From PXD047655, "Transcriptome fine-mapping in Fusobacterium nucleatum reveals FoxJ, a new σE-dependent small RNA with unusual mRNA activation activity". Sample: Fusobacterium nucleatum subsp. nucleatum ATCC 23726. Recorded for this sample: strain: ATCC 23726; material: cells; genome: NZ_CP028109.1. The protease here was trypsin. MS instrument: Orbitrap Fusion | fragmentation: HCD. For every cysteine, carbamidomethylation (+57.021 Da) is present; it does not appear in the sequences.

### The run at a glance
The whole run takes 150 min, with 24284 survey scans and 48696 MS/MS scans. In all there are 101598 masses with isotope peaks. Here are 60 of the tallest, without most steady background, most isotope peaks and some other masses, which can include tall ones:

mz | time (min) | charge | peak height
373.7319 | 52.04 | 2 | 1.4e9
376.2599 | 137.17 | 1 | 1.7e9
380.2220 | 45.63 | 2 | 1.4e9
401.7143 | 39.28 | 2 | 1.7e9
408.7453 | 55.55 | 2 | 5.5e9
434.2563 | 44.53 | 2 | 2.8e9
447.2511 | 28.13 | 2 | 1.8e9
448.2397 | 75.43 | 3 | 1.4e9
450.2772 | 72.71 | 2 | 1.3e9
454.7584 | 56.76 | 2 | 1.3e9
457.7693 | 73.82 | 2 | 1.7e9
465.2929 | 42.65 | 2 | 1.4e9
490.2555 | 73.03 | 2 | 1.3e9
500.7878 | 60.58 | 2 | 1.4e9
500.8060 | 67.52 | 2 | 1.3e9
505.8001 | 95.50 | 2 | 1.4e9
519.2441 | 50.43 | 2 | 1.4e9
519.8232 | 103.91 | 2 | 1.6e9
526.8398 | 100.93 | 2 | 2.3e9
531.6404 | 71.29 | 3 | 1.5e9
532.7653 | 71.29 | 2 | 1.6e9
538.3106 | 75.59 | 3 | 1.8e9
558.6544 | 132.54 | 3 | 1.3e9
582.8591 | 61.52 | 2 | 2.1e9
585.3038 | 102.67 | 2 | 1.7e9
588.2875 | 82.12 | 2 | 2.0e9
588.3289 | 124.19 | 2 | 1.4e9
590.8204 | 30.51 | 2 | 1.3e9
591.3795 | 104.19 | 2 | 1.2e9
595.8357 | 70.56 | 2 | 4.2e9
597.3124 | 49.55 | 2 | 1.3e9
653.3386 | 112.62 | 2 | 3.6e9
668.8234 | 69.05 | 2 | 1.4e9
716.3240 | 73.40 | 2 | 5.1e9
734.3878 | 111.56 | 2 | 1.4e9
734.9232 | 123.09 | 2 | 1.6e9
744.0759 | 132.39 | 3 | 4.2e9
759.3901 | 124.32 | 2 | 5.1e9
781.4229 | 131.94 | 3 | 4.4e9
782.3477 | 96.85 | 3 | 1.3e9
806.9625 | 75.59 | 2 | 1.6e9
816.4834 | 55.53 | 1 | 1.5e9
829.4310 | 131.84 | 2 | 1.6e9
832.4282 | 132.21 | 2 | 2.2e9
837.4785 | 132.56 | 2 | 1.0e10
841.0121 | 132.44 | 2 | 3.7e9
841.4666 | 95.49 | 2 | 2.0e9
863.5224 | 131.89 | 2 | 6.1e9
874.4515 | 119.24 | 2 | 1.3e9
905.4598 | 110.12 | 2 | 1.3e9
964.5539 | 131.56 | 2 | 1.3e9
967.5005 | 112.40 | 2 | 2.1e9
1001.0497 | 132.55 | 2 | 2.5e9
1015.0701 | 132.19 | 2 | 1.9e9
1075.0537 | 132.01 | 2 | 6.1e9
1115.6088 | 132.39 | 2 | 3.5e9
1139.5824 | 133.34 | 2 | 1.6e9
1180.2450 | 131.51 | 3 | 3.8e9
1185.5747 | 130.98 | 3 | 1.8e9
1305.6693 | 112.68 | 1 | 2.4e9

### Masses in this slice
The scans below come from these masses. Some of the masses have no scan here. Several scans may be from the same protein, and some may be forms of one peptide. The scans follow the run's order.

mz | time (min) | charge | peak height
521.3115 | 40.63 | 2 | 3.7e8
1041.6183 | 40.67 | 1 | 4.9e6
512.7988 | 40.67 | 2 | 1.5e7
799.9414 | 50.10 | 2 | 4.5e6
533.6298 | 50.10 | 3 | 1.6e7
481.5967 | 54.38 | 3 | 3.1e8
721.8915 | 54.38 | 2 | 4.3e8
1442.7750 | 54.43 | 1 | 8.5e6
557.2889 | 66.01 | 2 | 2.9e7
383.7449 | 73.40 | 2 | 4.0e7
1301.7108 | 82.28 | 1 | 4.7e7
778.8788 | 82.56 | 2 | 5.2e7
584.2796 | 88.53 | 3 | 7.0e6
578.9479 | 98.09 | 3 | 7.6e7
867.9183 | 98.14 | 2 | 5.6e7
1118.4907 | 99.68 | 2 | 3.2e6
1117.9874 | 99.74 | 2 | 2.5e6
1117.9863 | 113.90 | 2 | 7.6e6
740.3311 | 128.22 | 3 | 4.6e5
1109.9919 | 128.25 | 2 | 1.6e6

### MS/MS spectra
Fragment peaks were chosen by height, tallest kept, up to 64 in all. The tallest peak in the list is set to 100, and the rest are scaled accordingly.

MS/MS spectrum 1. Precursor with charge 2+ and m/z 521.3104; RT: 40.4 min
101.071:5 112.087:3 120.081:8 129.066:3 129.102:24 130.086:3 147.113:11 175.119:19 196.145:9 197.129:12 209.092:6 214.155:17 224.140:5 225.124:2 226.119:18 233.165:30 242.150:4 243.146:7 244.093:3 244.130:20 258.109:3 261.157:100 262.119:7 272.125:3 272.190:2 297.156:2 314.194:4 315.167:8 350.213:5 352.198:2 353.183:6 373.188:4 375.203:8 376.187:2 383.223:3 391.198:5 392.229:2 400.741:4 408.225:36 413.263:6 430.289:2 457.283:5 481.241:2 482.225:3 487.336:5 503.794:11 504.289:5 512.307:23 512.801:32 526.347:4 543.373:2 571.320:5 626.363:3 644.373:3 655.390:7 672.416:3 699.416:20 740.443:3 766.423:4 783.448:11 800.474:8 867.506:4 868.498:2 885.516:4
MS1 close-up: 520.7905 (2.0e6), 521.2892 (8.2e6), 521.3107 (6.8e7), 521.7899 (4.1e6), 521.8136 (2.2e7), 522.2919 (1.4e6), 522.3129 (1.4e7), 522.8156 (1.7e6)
Shortlist: {"QIQEIVRR": "99%"}
Protein: ABC transporter, substrate-binding protein, family 5 (oppA3, D5RBV3)
Identified fragments:
101.071 5 a1
112.087 3 immonium R-NH3
120.081 8 ?
129.066 3 ?
129.102 24 ?
130.086 3 ?
147.113 11 ?
175.119 19 y1
196.145 9 ?
197.129 12 ?
209.092 6 ?
214.155 17 a2
224.140 5 b2-H2O
225.124 2 b2-NH3
226.119 18 ?
233.165 30 ?
242.150 4 b2
243.146 7 ?
244.093 3 ?
244.130 20 ?
258.109 3 ?
261.157 100 ?
262.119 7 ?
272.125 3 ?
272.190 2 y4(2+)
297.156 2 ?
314.194 4 y2-NH3
315.167 8 ?
350.213 5 ?
352.198 2 b3-H2O
353.183 6 b3-NH3
373.188 4 ?
375.203 8 ?
376.187 2 ?
383.223 3 ?
391.198 5 ?
392.229 2 y6-NH3(2+)
400.741 4 y6(2+)
408.225 36 ?
413.263 6 y3-NH3
430.289 2 y3
457.283 5 y7(2+)
481.241 2 b4-H2O
482.225 3 b4-NH3
487.336 5 ?
503.794 11 ?
504.289 5 ?
512.307 23 prec-H2O(2+)
512.801 32 prec-NH3(2+)
526.347 4 y4-NH3
543.373 2 y4
571.320 5 ?
626.363 3 ?
644.373 3 ?
655.390 7 y5-NH3
672.416 3 y5
699.416 20 ?
740.443 3 ?
766.423 4 ?
783.448 11 y6-NH3
800.474 8 y6
867.506 4 b7
868.498 2 ?
885.516 4 ?

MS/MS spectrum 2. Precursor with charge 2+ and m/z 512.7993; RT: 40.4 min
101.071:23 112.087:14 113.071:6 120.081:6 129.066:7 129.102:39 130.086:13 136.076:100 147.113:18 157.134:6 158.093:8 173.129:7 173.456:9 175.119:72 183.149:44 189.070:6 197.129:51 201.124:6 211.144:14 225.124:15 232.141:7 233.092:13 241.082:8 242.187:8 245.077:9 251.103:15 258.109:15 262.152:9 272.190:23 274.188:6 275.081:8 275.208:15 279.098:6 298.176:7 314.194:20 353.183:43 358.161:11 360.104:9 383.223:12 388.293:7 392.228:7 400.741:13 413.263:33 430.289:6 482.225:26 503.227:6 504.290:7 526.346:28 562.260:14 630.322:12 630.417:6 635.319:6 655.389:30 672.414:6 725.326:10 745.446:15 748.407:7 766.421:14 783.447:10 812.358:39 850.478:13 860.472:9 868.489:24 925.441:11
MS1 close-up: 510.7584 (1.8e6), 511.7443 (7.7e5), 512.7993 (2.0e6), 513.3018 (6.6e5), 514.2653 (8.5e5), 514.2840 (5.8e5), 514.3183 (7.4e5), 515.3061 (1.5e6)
Relative to scan 1, the neutral mass is about 17.02 Da lighter. The peaks in common include scan 1's y1, y3, y4(2+), y5 and y6(2+). Shifted by that mass: scan 1's b2 to 225.124, b7 to 850.478.
Shortlist: {"(pyro)-QIQEIVRR": "99%"}
Protein: ABC transporter, substrate-binding protein, family 5 (oppA3, D5RBV3)
Identified fragments:
101.071 23 immonium Q
112.087 14 immonium R-NH3
113.071 6 ?
120.081 6 ?
129.066 7 ?
129.102 39 ?
130.086 13 ?
136.076 100 ?
147.113 18 ?
157.134 6 ?
158.093 8 y1-NH3
173.129 7 ?
173.456 9 ?
175.119 72 y1
183.149 44 ?
189.070 6 ?
197.129 51 a2
201.124 6 ?
211.144 14 ?
225.124 15 b2
232.141 7 ?
233.092 13 ?
241.082 8 ?
242.187 8 ?
245.077 9 ?
251.103 15 ?
258.109 15 ?
262.152 9 ?
272.190 23 y4(2+)
274.188 6 ?
275.081 8 ?
275.208 15 ?
279.098 6 ?
298.176 7 ?
314.194 20 y2-NH3
353.183 43 b3
358.161 11 ?
360.104 9 ?
383.223 12 ?
388.293 7 ?
392.228 7 y6-NH3(2+)
400.741 13 y6(2+)
413.263 33 y3-NH3
430.289 6 y3
482.225 26 b4
503.227 6 ?
504.290 7 prec-NH3(2+)
526.346 28 y4-NH3
562.260 14 ?
630.322 12 ?
630.417 6 ?
635.319 6 ?
655.389 30 y5-NH3
672.414 6 y5
725.326 10 ?
745.446 15 ?
748.407 7 ?
766.421 14 ?
783.447 10 y6-NH3
812.358 39 ?
850.478 13 b7
860.472 9 ?
868.489 24 ?
925.441 11 ?

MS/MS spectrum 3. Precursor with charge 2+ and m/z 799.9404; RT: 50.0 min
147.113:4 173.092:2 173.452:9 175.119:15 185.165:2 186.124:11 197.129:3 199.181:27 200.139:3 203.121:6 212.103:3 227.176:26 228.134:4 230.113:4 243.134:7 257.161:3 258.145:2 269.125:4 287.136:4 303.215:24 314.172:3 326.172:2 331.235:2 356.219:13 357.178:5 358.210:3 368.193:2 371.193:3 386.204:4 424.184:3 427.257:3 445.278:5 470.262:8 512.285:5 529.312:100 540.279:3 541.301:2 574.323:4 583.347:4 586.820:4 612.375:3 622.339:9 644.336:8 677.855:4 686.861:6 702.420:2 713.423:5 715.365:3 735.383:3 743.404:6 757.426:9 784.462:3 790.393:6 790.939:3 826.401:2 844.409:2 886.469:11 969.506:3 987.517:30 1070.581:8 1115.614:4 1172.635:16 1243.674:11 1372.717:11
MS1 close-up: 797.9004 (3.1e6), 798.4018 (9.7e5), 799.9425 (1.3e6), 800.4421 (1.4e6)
Shortlist: {"LLEAGKTELDPEKR": "99%"}
Protein: ABC transporter, substrate-binding protein, family 5 (oppA3, D5RBV3)
Identified fragments:
147.113 4 ?
173.092 2 ?
173.452 9 ?
175.119 15 y1
185.165 2 ?
186.124 11 internal GK
197.129 3 ?
199.181 27 a2
200.139 3 ?
203.121 6 ?
212.103 3 ?
227.176 26 b2
228.134 4 ?
230.113 4 ?
243.134 7 internal LE
257.161 3 internal AGK
258.145 2 internal EK
269.125 4 ?
287.136 4 ?
303.215 24 y2
314.172 3 internal LEA
326.172 2 internal LDP
331.235 2 ?
356.219 13 b3
357.178 5 ?
358.210 3 internal AGKT
368.193 2 ?
371.193 3 internal LEAG
386.204 4 internal EAGK
424.184 3 ?
427.257 3 b4
445.278 5 ?
470.262 8 ?
512.285 5 y4-NH3
529.312 100 y4
540.279 3 ?
541.301 2 ?
574.323 4 ?
583.347 4 ?
586.820 4 y10(2+)
612.375 3 b6
622.339 9 y11(2+)
644.336 8 y5
677.855 4 y12-H2O(2+)
686.861 6 y12(2+)
702.420 2 ?
713.423 5 b7
715.365 3 ?
735.383 3 ?
743.404 6 y13(2+)
757.426 9 y6
784.462 3 ?
790.393 6 ?
790.939 3 prec-H2O(2+)
826.401 2 ?
844.409 2 ?
886.469 11 y7
969.506 3 y8-H2O
987.517 30 y8
1070.581 8 b10
1115.614 4 y9
1172.635 16 y10
1243.674 11 y11
1372.717 11 y12

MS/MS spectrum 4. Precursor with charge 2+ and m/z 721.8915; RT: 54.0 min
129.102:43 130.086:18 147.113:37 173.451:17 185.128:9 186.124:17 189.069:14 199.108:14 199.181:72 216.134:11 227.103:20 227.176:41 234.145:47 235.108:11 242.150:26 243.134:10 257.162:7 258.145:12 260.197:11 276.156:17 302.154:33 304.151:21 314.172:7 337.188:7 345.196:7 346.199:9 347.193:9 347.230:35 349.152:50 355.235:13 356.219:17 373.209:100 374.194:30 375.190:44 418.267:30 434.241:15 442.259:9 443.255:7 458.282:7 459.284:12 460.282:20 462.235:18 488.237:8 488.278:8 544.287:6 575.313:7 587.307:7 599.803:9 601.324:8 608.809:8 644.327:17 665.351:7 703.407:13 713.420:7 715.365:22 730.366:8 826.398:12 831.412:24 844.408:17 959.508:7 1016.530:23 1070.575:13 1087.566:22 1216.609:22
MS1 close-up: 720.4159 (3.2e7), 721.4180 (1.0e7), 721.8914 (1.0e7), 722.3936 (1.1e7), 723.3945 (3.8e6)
Against scan 3, the neutral mass is about 156.10 Da lighter. Recurring here: that scan's b2, b3, b7 and b10. Shifted by that mass: scan 3's y2 to 147.113 (y1 here), y4 to 373.209 (y3 here), y5 to 488.237 (y4 here), y6 to 601.324 (y5 here), y7 to 730.366 (y6 here).
Shortlist: {"LLEAGKTELDPEK": "99%"}
Protein: ABC transporter, substrate-binding protein, family 5 (oppA3, D5RBV3)
Identified fragments:
129.102 43 y1-H2O
130.086 18 y1-NH3
147.113 37 y1
173.451 17 ?
185.128 9 ?
186.124 17 internal GK
189.069 14 ?
199.108 14 internal PE-CO
199.181 72 a2
216.134 11 ?
227.103 20 internal PE
227.176 41 b2
234.145 47 ?
235.108 11 ?
242.150 26 ?
243.134 10 internal LE
257.162 7 internal AGK
258.145 12 y2-H2O
260.197 11 ?
276.156 17 y2
302.154 33 ?
304.151 21 ?
314.172 7 internal LEA
337.188 7 ?
345.196 7 ?
346.199 9 ?
347.193 9 ?
347.230 35 ?
349.152 50 ?
355.235 13 ?
356.219 17 b3
373.209 100 y3
374.194 30 ?
375.190 44 ?
418.267 30 ?
434.241 15 ?
442.259 9 ?
443.255 7 ?
458.282 7 ?
459.284 12 ?
460.282 20 ?
462.235 18 ?
488.237 8 y4
488.278 8 ?
544.287 6 y10(2+)
575.313 7 b11-H2O(2+)
587.307 7 ?
599.803 9 y11-H2O(2+)
601.324 8 y5
608.809 8 y11(2+)
644.327 17 ?
665.351 7 y12(2+)
703.407 13 ?
713.420 7 b7
715.365 22 ?
730.366 8 y6
826.398 12 ?
831.412 24 y7
844.408 17 ?
959.508 7 y8
1016.530 23 y9
1070.575 13 b10
1087.566 22 y10
1216.609 22 y11

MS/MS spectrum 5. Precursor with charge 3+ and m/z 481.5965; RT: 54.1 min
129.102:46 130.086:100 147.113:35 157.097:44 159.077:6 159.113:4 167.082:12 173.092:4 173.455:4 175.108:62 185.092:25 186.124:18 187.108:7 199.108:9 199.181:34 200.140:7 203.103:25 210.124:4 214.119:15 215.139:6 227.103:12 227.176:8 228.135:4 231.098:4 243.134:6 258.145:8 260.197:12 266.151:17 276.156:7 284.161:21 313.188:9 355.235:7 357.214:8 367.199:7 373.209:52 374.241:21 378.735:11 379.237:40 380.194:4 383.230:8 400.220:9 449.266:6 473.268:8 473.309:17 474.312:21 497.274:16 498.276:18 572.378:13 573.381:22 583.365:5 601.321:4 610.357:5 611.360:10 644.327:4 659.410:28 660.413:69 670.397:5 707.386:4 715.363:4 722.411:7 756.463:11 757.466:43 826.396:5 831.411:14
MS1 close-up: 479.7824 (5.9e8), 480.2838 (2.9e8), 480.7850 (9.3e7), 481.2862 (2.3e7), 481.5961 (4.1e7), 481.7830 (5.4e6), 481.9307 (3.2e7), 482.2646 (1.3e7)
The same neutral mass as scan 4, in a different charge state and at about the same time. Shared peaks include that scan's b2, y1, y2, y3, y5 and y7.
Shortlist: {"LLEAGKTELDPEK": "99%"}
Protein: ABC transporter, substrate-binding protein, family 5 (oppA3, D5RBV3)
Identified fragments:
129.102 46 y1-H2O
130.086 100 y1-NH3
147.113 35 y1
157.097 44 ?
159.077 6 ?
159.113 4 ?
167.082 12 ?
173.092 4 ?
173.455 4 ?
175.108 62 ?
185.092 25 ?
186.124 18 ?
187.108 7 y3(2+)
199.108 9 ?
199.181 34 a2
200.140 7 ?
203.103 25 ?
210.124 4 ?
214.119 15 ?
215.139 6 ?
227.103 12 ?
227.176 8 b2
228.135 4 ?
231.098 4 ?
243.134 6 ?
258.145 8 y2-H2O
260.197 12 ?
266.151 17 ?
276.156 7 y2
284.161 21 ?
313.188 9 ?
355.235 7 ?
357.214 8 b7(2+)
367.199 7 ?
373.209 52 y3
374.241 21 ?
378.735 11 ?
379.237 40 ?
380.194 4 ?
383.230 8 ?
400.220 9 ?
449.266 6 ?
473.268 8 ?
473.309 17 ?
474.312 21 ?
497.274 16 ?
498.276 18 ?
572.378 13 ?
573.381 22 ?
583.365 5 ?
601.321 4 y5
610.357 5 ?
611.360 10 ?
644.327 4 ?
659.410 28 ?
660.413 69 ?
670.397 5 ?
707.386 4 ?
715.363 4 ?
722.411 7 ?
756.463 11 ?
757.466 43 ?
826.396 5 ?
831.411 14 y7

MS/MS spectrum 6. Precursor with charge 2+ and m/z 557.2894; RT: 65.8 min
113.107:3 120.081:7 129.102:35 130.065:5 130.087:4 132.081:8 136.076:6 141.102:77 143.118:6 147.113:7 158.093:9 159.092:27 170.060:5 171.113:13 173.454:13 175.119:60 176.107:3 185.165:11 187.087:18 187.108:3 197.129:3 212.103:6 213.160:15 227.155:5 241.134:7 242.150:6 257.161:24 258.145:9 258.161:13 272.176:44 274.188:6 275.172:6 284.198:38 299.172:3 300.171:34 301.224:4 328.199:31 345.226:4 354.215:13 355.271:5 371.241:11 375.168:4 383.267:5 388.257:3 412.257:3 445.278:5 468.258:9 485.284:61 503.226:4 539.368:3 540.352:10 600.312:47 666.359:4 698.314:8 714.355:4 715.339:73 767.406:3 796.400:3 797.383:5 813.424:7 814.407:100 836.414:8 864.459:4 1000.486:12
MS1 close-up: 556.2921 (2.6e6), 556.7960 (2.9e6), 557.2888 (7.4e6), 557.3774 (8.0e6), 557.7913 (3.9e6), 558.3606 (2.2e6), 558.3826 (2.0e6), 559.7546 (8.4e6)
Shortlist: {"IWVN(deam)DNPVR": "99%"}
Protein: ABC transporter, substrate-binding protein, family 5 (oppA3, D5RBV3)
Identified fragments:
113.107 3 ?
120.081 7 ?
129.102 35 ?
130.065 5 ?
130.087 4 ?
132.081 8 ?
136.076 6 ?
141.102 77 ?
143.118 6 ?
147.113 7 ?
158.093 9 y1-NH3
159.092 27 immonium W
170.060 5 ?
171.113 13 ?
173.454 13 ?
175.119 60 y1
176.107 3 ?
185.165 11 ?
187.087 18 ?
187.108 3 ?
197.129 3 internal PV
212.103 6 internal NP
213.160 15 ?
227.155 5 ?
241.134 7 ?
242.150 6 ?
257.161 24 y2-NH3
258.145 9 ?
258.161 13 ?
272.176 44 a2
274.188 6 y2
275.172 6 ?
284.198 38 ?
299.172 3 ?
300.171 34 b2
301.224 4 ?
328.199 31 ?
345.226 4 ?
354.215 13 y3-NH3
355.271 5 ?
371.241 11 y3
375.168 4 ?
383.267 5 ?
388.257 3 ?
412.257 3 ?
445.278 5 ?
468.258 9 y4-NH3
485.284 61 y4
503.226 4 ?
539.368 3 ?
540.352 10 ?
600.312 47 y5
666.359 4 ?
698.314 8 y6-NH3
714.355 4 ?
715.339 73 y6
767.406 3 ?
796.400 3 y7-H2O
797.383 5 y7-NH3
813.424 7 ?
814.407 100 y7
836.414 8 ?
864.459 4 ?
1000.486 12 y8

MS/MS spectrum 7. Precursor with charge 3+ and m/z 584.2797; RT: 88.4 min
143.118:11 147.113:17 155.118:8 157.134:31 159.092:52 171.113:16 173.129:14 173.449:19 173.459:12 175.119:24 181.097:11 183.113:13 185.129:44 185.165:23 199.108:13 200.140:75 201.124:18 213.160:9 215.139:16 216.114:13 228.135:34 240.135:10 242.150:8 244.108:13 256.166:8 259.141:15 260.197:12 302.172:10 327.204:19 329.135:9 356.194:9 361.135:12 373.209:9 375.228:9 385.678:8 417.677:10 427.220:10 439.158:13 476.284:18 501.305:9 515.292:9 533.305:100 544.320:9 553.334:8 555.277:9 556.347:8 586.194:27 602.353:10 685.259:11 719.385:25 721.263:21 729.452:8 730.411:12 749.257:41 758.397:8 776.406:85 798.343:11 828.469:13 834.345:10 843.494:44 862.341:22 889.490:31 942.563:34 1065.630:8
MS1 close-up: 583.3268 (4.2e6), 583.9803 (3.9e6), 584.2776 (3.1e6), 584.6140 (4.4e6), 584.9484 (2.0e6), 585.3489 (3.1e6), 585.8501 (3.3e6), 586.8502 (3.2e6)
Shortlist: {"GDHEM(ox)YLLGWGTVTR": "99%"}
Protein: ABC transporter, substrate-binding protein, family 5 (oppA3, D5RBV3)
Identified fragments:
143.118 11 ?
147.113 17 ?
155.118 8 ?
157.134 31 ?
159.092 52 immonium W
171.113 16 ?
173.129 14 ?
173.449 19 ?
173.459 12 ?
175.119 24 y1
181.097 11 ?
183.113 13 ?
185.129 44 ?
185.165 23 ?
199.108 13 ?
200.140 75 ?
201.124 18 ?
213.160 9 ?
215.139 16 ?
216.114 13 ?
228.135 34 ?
240.135 10 ?
242.150 8 ?
244.108 13 ?
256.166 8 ?
259.141 15 y2-NH3
260.197 12 ?
302.172 10 internal TVT
327.204 19 ?
329.135 9 ?
356.194 9 ?
361.135 12 ?
373.209 9 ?
375.228 9 ?
385.678 8 ?
417.677 10 ?
427.220 10 ?
439.158 13 b4
476.284 18 y4
501.305 9 ?
515.292 9 y5-H2O
533.305 100 y5
544.320 9 ?
553.334 8 ?
555.277 9 ?
556.347 8 ?
586.194 27 b5
602.353 10 ?
685.259 11 b6-CH4SO
719.385 25 y6
721.263 21 a6
729.452 8 ?
730.411 12 ?
749.257 41 b6
758.397 8 y7-H2O
776.406 85 y7
798.343 11 b7-CH4SO
828.469 13 ?
834.345 10 a7
843.494 44 ?
862.341 22 b7
889.490 31 y8
942.563 34 ?
1065.630 8 ?

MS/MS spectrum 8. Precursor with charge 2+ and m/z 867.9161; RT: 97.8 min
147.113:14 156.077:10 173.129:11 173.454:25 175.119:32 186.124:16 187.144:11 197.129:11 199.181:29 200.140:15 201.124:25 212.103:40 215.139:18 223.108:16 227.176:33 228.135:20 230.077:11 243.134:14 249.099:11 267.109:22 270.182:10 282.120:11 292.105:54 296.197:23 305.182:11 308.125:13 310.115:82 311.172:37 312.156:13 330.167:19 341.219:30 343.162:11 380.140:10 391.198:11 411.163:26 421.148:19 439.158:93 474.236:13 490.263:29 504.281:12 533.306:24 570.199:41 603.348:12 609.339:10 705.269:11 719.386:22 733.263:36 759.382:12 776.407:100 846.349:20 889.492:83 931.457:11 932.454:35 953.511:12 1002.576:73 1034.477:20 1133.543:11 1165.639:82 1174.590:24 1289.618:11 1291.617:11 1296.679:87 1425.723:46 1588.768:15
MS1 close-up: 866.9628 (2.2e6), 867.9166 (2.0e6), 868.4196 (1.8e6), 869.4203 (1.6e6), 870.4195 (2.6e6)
Against scan 7, this peptide measures about 16.00 Da lighter. Recurring here: that scan's b4, y1, y5, y6, y7 and y8. Shifted by that mass: scan 7's b5 to 570.199, b6 to 733.263, b7 to 846.349.
Shortlist: {"GDHEMYLLGWGTVTR": "99%"}
Protein: ABC transporter, substrate-binding protein, family 5 (oppA3, D5RBV3)
Identified fragments:
147.113 14 ?
156.077 10 ?
173.129 11 internal TV-CO
173.454 25 ?
175.119 32 y1
186.124 16 ?
187.144 11 ?
197.129 11 ?
199.181 29 internal LL-CO
200.140 15 ?
201.124 25 internal TV
212.103 40 ?
215.139 18 ?
223.108 16 ?
227.176 33 internal LL
228.135 20 ?
230.077 11 ?
243.134 14 ?
249.099 11 internal HE-H2O
267.109 22 internal HE
270.182 10 ?
282.120 11 a3
292.105 54 b3-H2O
296.197 23 ?
305.182 11 ?
308.125 13 ?
310.115 82 b3
311.172 37 ?
312.156 13 ?
330.167 19 ?
341.219 30 ?
343.162 11 ?
380.140 10 ?
391.198 11 ?
411.163 26 a4
421.148 19 b4-H2O
439.158 93 b4
474.236 13 ?
490.263 29 ?
504.281 12 ?
533.306 24 y5
570.199 41 b5
603.348 12 ?
609.339 10 ?
705.269 11 a6
719.386 22 y6
733.263 36 b6
759.382 12 y7-NH3
776.407 100 y7
846.349 20 b7
889.492 83 y8
931.457 11 ?
932.454 35 ?
953.511 12 ?
1002.576 73 y9
1034.477 20 ?
1133.543 11 ?
1165.639 82 y10
1174.590 24 ?
1289.618 11 ?
1291.617 11 ?
1296.679 87 y11
1425.723 46 y12
1588.768 15 ?

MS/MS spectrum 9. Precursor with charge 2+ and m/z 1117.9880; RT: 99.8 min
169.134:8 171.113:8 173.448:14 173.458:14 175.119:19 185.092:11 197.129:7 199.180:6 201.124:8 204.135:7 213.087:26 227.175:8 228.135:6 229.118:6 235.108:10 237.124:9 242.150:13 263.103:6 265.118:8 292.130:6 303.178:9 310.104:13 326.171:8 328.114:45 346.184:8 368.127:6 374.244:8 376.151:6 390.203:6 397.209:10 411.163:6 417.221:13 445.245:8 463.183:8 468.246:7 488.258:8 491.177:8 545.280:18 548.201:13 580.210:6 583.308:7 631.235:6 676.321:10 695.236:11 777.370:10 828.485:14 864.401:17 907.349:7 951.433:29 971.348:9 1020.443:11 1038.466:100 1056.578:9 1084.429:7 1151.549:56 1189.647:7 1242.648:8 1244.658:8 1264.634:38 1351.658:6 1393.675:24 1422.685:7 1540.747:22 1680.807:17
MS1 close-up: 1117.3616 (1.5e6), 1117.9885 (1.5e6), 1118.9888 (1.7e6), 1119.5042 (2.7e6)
Shortlist: {"DPDYGM(ox)FELISSSTMGAAGNR": "98%"}
Protein: ABC transporter, substrate-binding protein, family 5 (oppA3, D5RBV3)
Identified fragments:
169.134 8 ?
171.113 8 ?
173.448 14 ?
173.458 14 ?
175.119 19 y1
185.092 11 a2
197.129 7 ?
199.180 6 internal LI-CO
201.124 8 internal IS
204.135 7 ?
213.087 26 b2
227.175 8 internal LI
228.135 6 ?
229.118 6 ?
235.108 10 ?
237.124 9 ?
242.150 13 ?
263.103 6 ?
265.118 8 ?
292.130 6 ?
303.178 9 ?
310.104 13 b3-H2O
326.171 8 ?
328.114 45 b3
346.184 8 y3
368.127 6 internal YGM(ox)
374.244 8 ?
376.151 6 internal PDY
390.203 6 internal FEL
397.209 10 ?
411.163 6 ?
417.221 13 y4
445.245 8 ?
463.183 8 a4
468.246 7 ?
488.258 8 y5
491.177 8 b4
545.280 18 y6
548.201 13 b5
580.210 6 internal PDYGM(ox)
583.308 7 ?
631.235 6 b6-CH4SO
676.321 10 y7
695.236 11 b6
777.370 10 y8
828.485 14 ?
864.401 17 y9
907.349 7 b8-CH4SO
951.433 29 y10
971.348 9 b8
1020.443 11 ?
1038.466 100 y11
1056.578 9 ?
1084.429 7 b9
1151.549 56 y12
1189.647 7 ?
1242.648 8 ?
1244.658 8 ?
1264.634 38 y13
1351.658 6 ?
1393.675 24 y14
1422.685 7 ?
1540.747 22 y15
1680.807 17 y17-CH4SO

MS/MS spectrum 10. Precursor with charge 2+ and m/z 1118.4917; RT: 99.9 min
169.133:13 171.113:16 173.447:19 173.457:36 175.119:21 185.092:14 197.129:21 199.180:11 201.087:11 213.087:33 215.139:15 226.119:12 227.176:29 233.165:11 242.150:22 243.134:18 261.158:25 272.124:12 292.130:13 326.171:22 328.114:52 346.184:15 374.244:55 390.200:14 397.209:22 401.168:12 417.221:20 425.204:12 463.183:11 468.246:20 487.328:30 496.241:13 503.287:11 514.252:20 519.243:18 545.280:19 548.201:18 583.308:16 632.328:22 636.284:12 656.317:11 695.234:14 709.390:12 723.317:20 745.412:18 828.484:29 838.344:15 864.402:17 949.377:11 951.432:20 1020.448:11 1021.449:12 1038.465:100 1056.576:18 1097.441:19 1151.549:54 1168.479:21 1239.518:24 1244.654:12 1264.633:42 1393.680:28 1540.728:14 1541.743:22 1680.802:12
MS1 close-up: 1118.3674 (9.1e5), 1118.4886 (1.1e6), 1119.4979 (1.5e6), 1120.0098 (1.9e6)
Shortlist: {"DPDYGM(ox)FELISSSTMGAAGNR selected as M+1": "99%"}
Protein: ABC transporter, substrate-binding protein, family 5 (oppA3, D5RBV3)
Identified fragments:
169.133 13 ?
171.113 16 ?
173.447 19 ?
173.457 36 ?
175.119 21 y1
185.092 14 a2
197.129 21 ?
199.180 11 ?
201.087 11 ?
213.087 33 b2
215.139 15 ?
226.119 12 ?
227.176 29 ?
233.165 11 ?
242.150 22 ?
243.134 18 ?
261.158 25 ?
272.124 12 ?
292.130 13 ?
326.171 22 ?
328.114 52 b3
346.184 15 y3
374.244 55 ?
390.200 14 internal FEL
397.209 22 ?
401.168 12 ?
417.221 20 y4
425.204 12 ?
463.183 11 ?
468.246 20 ?
487.328 30 ?
496.241 13 ?
503.287 11 internal FELI
514.252 20 ?
519.243 18 ?
545.280 19 y6
548.201 18 b5
583.308 16 ?
632.328 22 ?
636.284 12 ?
656.317 11 ?
695.234 14 b6
709.390 12 ?
723.317 20 ?
745.412 18 ?
828.484 29 ?
838.344 15 ?
864.402 17 y9
949.377 11 ?
951.432 20 y10
1020.448 11 y11-H2O
1021.449 12 y11-H2O isotope
1038.465 100 y11
1056.576 18 ?
1097.441 19 ?
1151.549 54 y12
1168.479 21 ?
1239.518 24 ?
1244.654 12 ?
1264.633 42 y13
1393.680 28 y14
1540.728 14 ?
1541.743 22 ?
1680.802 12 y17-CH4SO

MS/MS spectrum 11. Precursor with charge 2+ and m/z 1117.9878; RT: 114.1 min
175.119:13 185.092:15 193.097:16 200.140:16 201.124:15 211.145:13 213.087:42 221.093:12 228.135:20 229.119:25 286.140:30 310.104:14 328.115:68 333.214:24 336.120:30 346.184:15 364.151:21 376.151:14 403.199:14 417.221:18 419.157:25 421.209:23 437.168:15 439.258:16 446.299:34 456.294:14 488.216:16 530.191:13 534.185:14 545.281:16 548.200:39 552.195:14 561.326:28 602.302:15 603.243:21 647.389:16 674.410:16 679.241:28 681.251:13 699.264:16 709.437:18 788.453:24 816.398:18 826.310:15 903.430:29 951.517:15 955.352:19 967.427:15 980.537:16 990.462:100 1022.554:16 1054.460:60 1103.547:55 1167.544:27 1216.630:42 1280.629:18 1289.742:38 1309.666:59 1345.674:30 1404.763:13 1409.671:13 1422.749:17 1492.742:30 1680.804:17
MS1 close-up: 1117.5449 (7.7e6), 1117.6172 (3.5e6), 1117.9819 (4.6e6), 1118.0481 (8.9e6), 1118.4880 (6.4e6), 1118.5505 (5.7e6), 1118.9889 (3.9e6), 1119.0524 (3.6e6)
Same precursor as scan 9, but 14 min later. A modification may sit on another residue here, which would move the fragments between the two sites. Recurring here: scan 9's b2, b3, b5, y1, y3, y4 and y6.
Shortlist: {"DPDYGMFELISSSTM(ox)GAAGNR": "99%"}
Protein: ABC transporter, substrate-binding protein, family 5 (oppA3, D5RBV3)
Identified fragments:
175.119 13 y1
185.092 15 a2
193.097 16 ?
200.140 16 ?
201.124 15 ?
211.145 13 ?
213.087 42 b2
221.093 12 ?
228.135 20 ?
229.119 25 ?
286.140 30 ?
310.104 14 b3-H2O
328.115 68 b3
333.214 24 ?
336.120 30 internal DYG
346.184 15 y3
364.151 21 ?
376.151 14 internal PDY
403.199 14 ?
417.221 18 y4
419.157 25 ?
421.209 23 ?
437.168 15 ?
439.258 16 ?
446.299 34 ?
456.294 14 ?
488.216 16 ?
530.191 13 b5-H2O
534.185 14 ?
545.281 16 y6
548.200 39 b5
552.195 14 ?
561.326 28 ?
602.302 15 ?
603.243 21 ?
647.389 16 ?
674.410 16 ?
679.241 28 b6
681.251 13 ?
699.264 16 ?
709.437 18 ?
788.453 24 ?
816.398 18 y9-CH4SO
826.310 15 b7
903.430 29 y10-CH4SO
951.517 15 ?
955.352 19 b8
967.427 15 y10
980.537 16 ?
990.462 100 y11-CH4SO
1022.554 16 ?
1054.460 60 y11
1103.547 55 y12-CH4SO
1167.544 27 y12
1216.630 42 y13-CH4SO
1280.629 18 y13
1289.742 38 ?
1309.666 59 ?
1345.674 30 y14-CH4SO
1404.763 13 ?
1409.671 13 y14
1422.749 17 ?
1492.742 30 y15-CH4SO
1680.804 17 y17-CH4SO
Probable second peptide in the scan: IDGYTDFIGTEAYNLDLSVK (2+, m/z 1117.55): b2 at 229.119, b3 at 286.140, y3 at 333.214, y4 at 446.299, y5 at 561.326, y6 at 674.410, y7 at 788.453, y8 at 951.517, y9 at 1022.554, y12 at 1309.666, y13 at 1422.749

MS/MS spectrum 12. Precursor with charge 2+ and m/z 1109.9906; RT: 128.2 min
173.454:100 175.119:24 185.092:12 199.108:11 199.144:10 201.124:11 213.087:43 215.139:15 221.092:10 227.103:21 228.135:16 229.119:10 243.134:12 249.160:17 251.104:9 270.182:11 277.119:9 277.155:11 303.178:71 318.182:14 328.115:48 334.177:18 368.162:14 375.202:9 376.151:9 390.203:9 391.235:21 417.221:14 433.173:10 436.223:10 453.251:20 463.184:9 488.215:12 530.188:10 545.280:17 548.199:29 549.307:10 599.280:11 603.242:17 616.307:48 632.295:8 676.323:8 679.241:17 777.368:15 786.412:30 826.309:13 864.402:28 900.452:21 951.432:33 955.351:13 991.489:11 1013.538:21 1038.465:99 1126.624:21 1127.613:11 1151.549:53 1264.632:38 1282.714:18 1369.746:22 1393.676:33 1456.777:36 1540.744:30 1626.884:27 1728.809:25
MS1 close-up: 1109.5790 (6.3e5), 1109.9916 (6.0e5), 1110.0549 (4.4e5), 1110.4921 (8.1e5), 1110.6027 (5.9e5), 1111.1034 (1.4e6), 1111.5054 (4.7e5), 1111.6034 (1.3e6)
Relative to scan 11, the neutral mass is about 15.99 Da lighter. The peaks in common include scan 11's b3, b5, b6, b7, b8, y1, y4 and y6. Moved by the same mass: scan 11's y10 to 951.432, y11 to 1038.465, y12 to 1151.549, y13 to 1264.632, y14 to 1393.676.
Shortlist: {"DPDYGMFELISSSTMGAAGNR": "99%"}
Protein: ABC transporter, substrate-binding protein, family 5 (oppA3, D5RBV3)
Identified fragments:
173.454 100 ?
175.119 24 y1
185.092 12 a2
199.108 11 ?
199.144 10 ?
201.124 11 internal IS
213.087 43 b2
215.139 15 internal EL-CO
221.092 10 internal YG
227.103 21 ?
228.135 16 ?
229.119 10 ?
243.134 12 internal EL
249.160 17 ?
251.104 9 ?
270.182 11 ?
277.119 9 internal FE
277.155 11 ?
303.178 71 ?
318.182 14 ?
328.115 48 b3
334.177 18 ?
368.162 14 ?
375.202 9 ?
376.151 9 internal PDY
390.203 9 internal FEL
391.235 21 ?
417.221 14 y4
433.173 10 internal PDYG
436.223 10 ?
453.251 20 ?
463.184 9 ?
488.215 12 ?
530.188 10 b5-H2O
545.280 17 y6
548.199 29 b5
549.307 10 ?
599.280 11 ?
603.242 17 ?
616.307 48 ?
632.295 8 ?
676.323 8 y7
679.241 17 b6
777.368 15 y8
786.412 30 ?
826.309 13 b7
864.402 28 y9
900.452 21 ?
951.432 33 y10
955.351 13 b8
991.489 11 ?
1013.538 21 ?
1038.465 99 y11
1126.624 21 ?
1127.613 11 ?
1151.549 53 y12
1264.632 38 y13
1282.714 18 ?
1369.746 22 ?
1393.676 33 y14
1456.777 36 ?
1540.744 30 y15
1626.884 27 ?
1728.809 25 y17

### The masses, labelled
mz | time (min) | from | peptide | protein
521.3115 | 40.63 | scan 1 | QIQEIVRR | oppA3
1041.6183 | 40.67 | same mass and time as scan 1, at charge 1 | QIQEIVRR | oppA3
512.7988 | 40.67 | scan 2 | (pyro)-QIQEIVRR | oppA3
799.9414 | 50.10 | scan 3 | LLEAGKTELDPEKR | oppA3
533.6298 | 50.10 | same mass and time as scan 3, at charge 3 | LLEAGKTELDPEKR | oppA3
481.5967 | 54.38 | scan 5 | LLEAGKTELDPEK | oppA3
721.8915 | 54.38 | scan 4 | LLEAGKTELDPEK | oppA3
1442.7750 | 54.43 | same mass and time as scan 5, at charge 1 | LLEAGKTELDPEK | oppA3
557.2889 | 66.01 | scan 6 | IWVN(deam)DNPVR | oppA3
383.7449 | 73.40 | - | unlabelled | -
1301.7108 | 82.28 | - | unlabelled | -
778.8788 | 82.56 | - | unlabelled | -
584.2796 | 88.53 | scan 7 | GDHEM(ox)YLLGWGTVTR | oppA3
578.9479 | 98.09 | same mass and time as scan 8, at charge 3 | GDHEMYLLGWGTVTR | oppA3
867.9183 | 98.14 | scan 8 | GDHEMYLLGWGTVTR | oppA3
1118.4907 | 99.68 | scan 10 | DPDYGM(ox)FELISSSTMGAAGNR selected as M+1 | oppA3
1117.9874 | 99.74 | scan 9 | DPDYGM(ox)FELISSSTMGAAGNR | oppA3
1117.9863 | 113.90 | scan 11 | DPDYGMFELISSSTM(ox)GAAGNR | oppA3
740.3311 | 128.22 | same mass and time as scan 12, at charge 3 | DPDYGMFELISSSTMGAAGNR | oppA3
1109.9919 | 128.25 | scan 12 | DPDYGMFELISSSTMGAAGNR | oppA3

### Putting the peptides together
- Scans 1, 2, 3, 4, 5, 6, 7, 8, 9, 10, 11 and 12: 6 peptides of ABC transporter, substrate-binding protein, family 5 (oppA3, D5RBV3). These scans cover residues 356-364, 399-434, 445-458 and 464-471 of its 511 residues.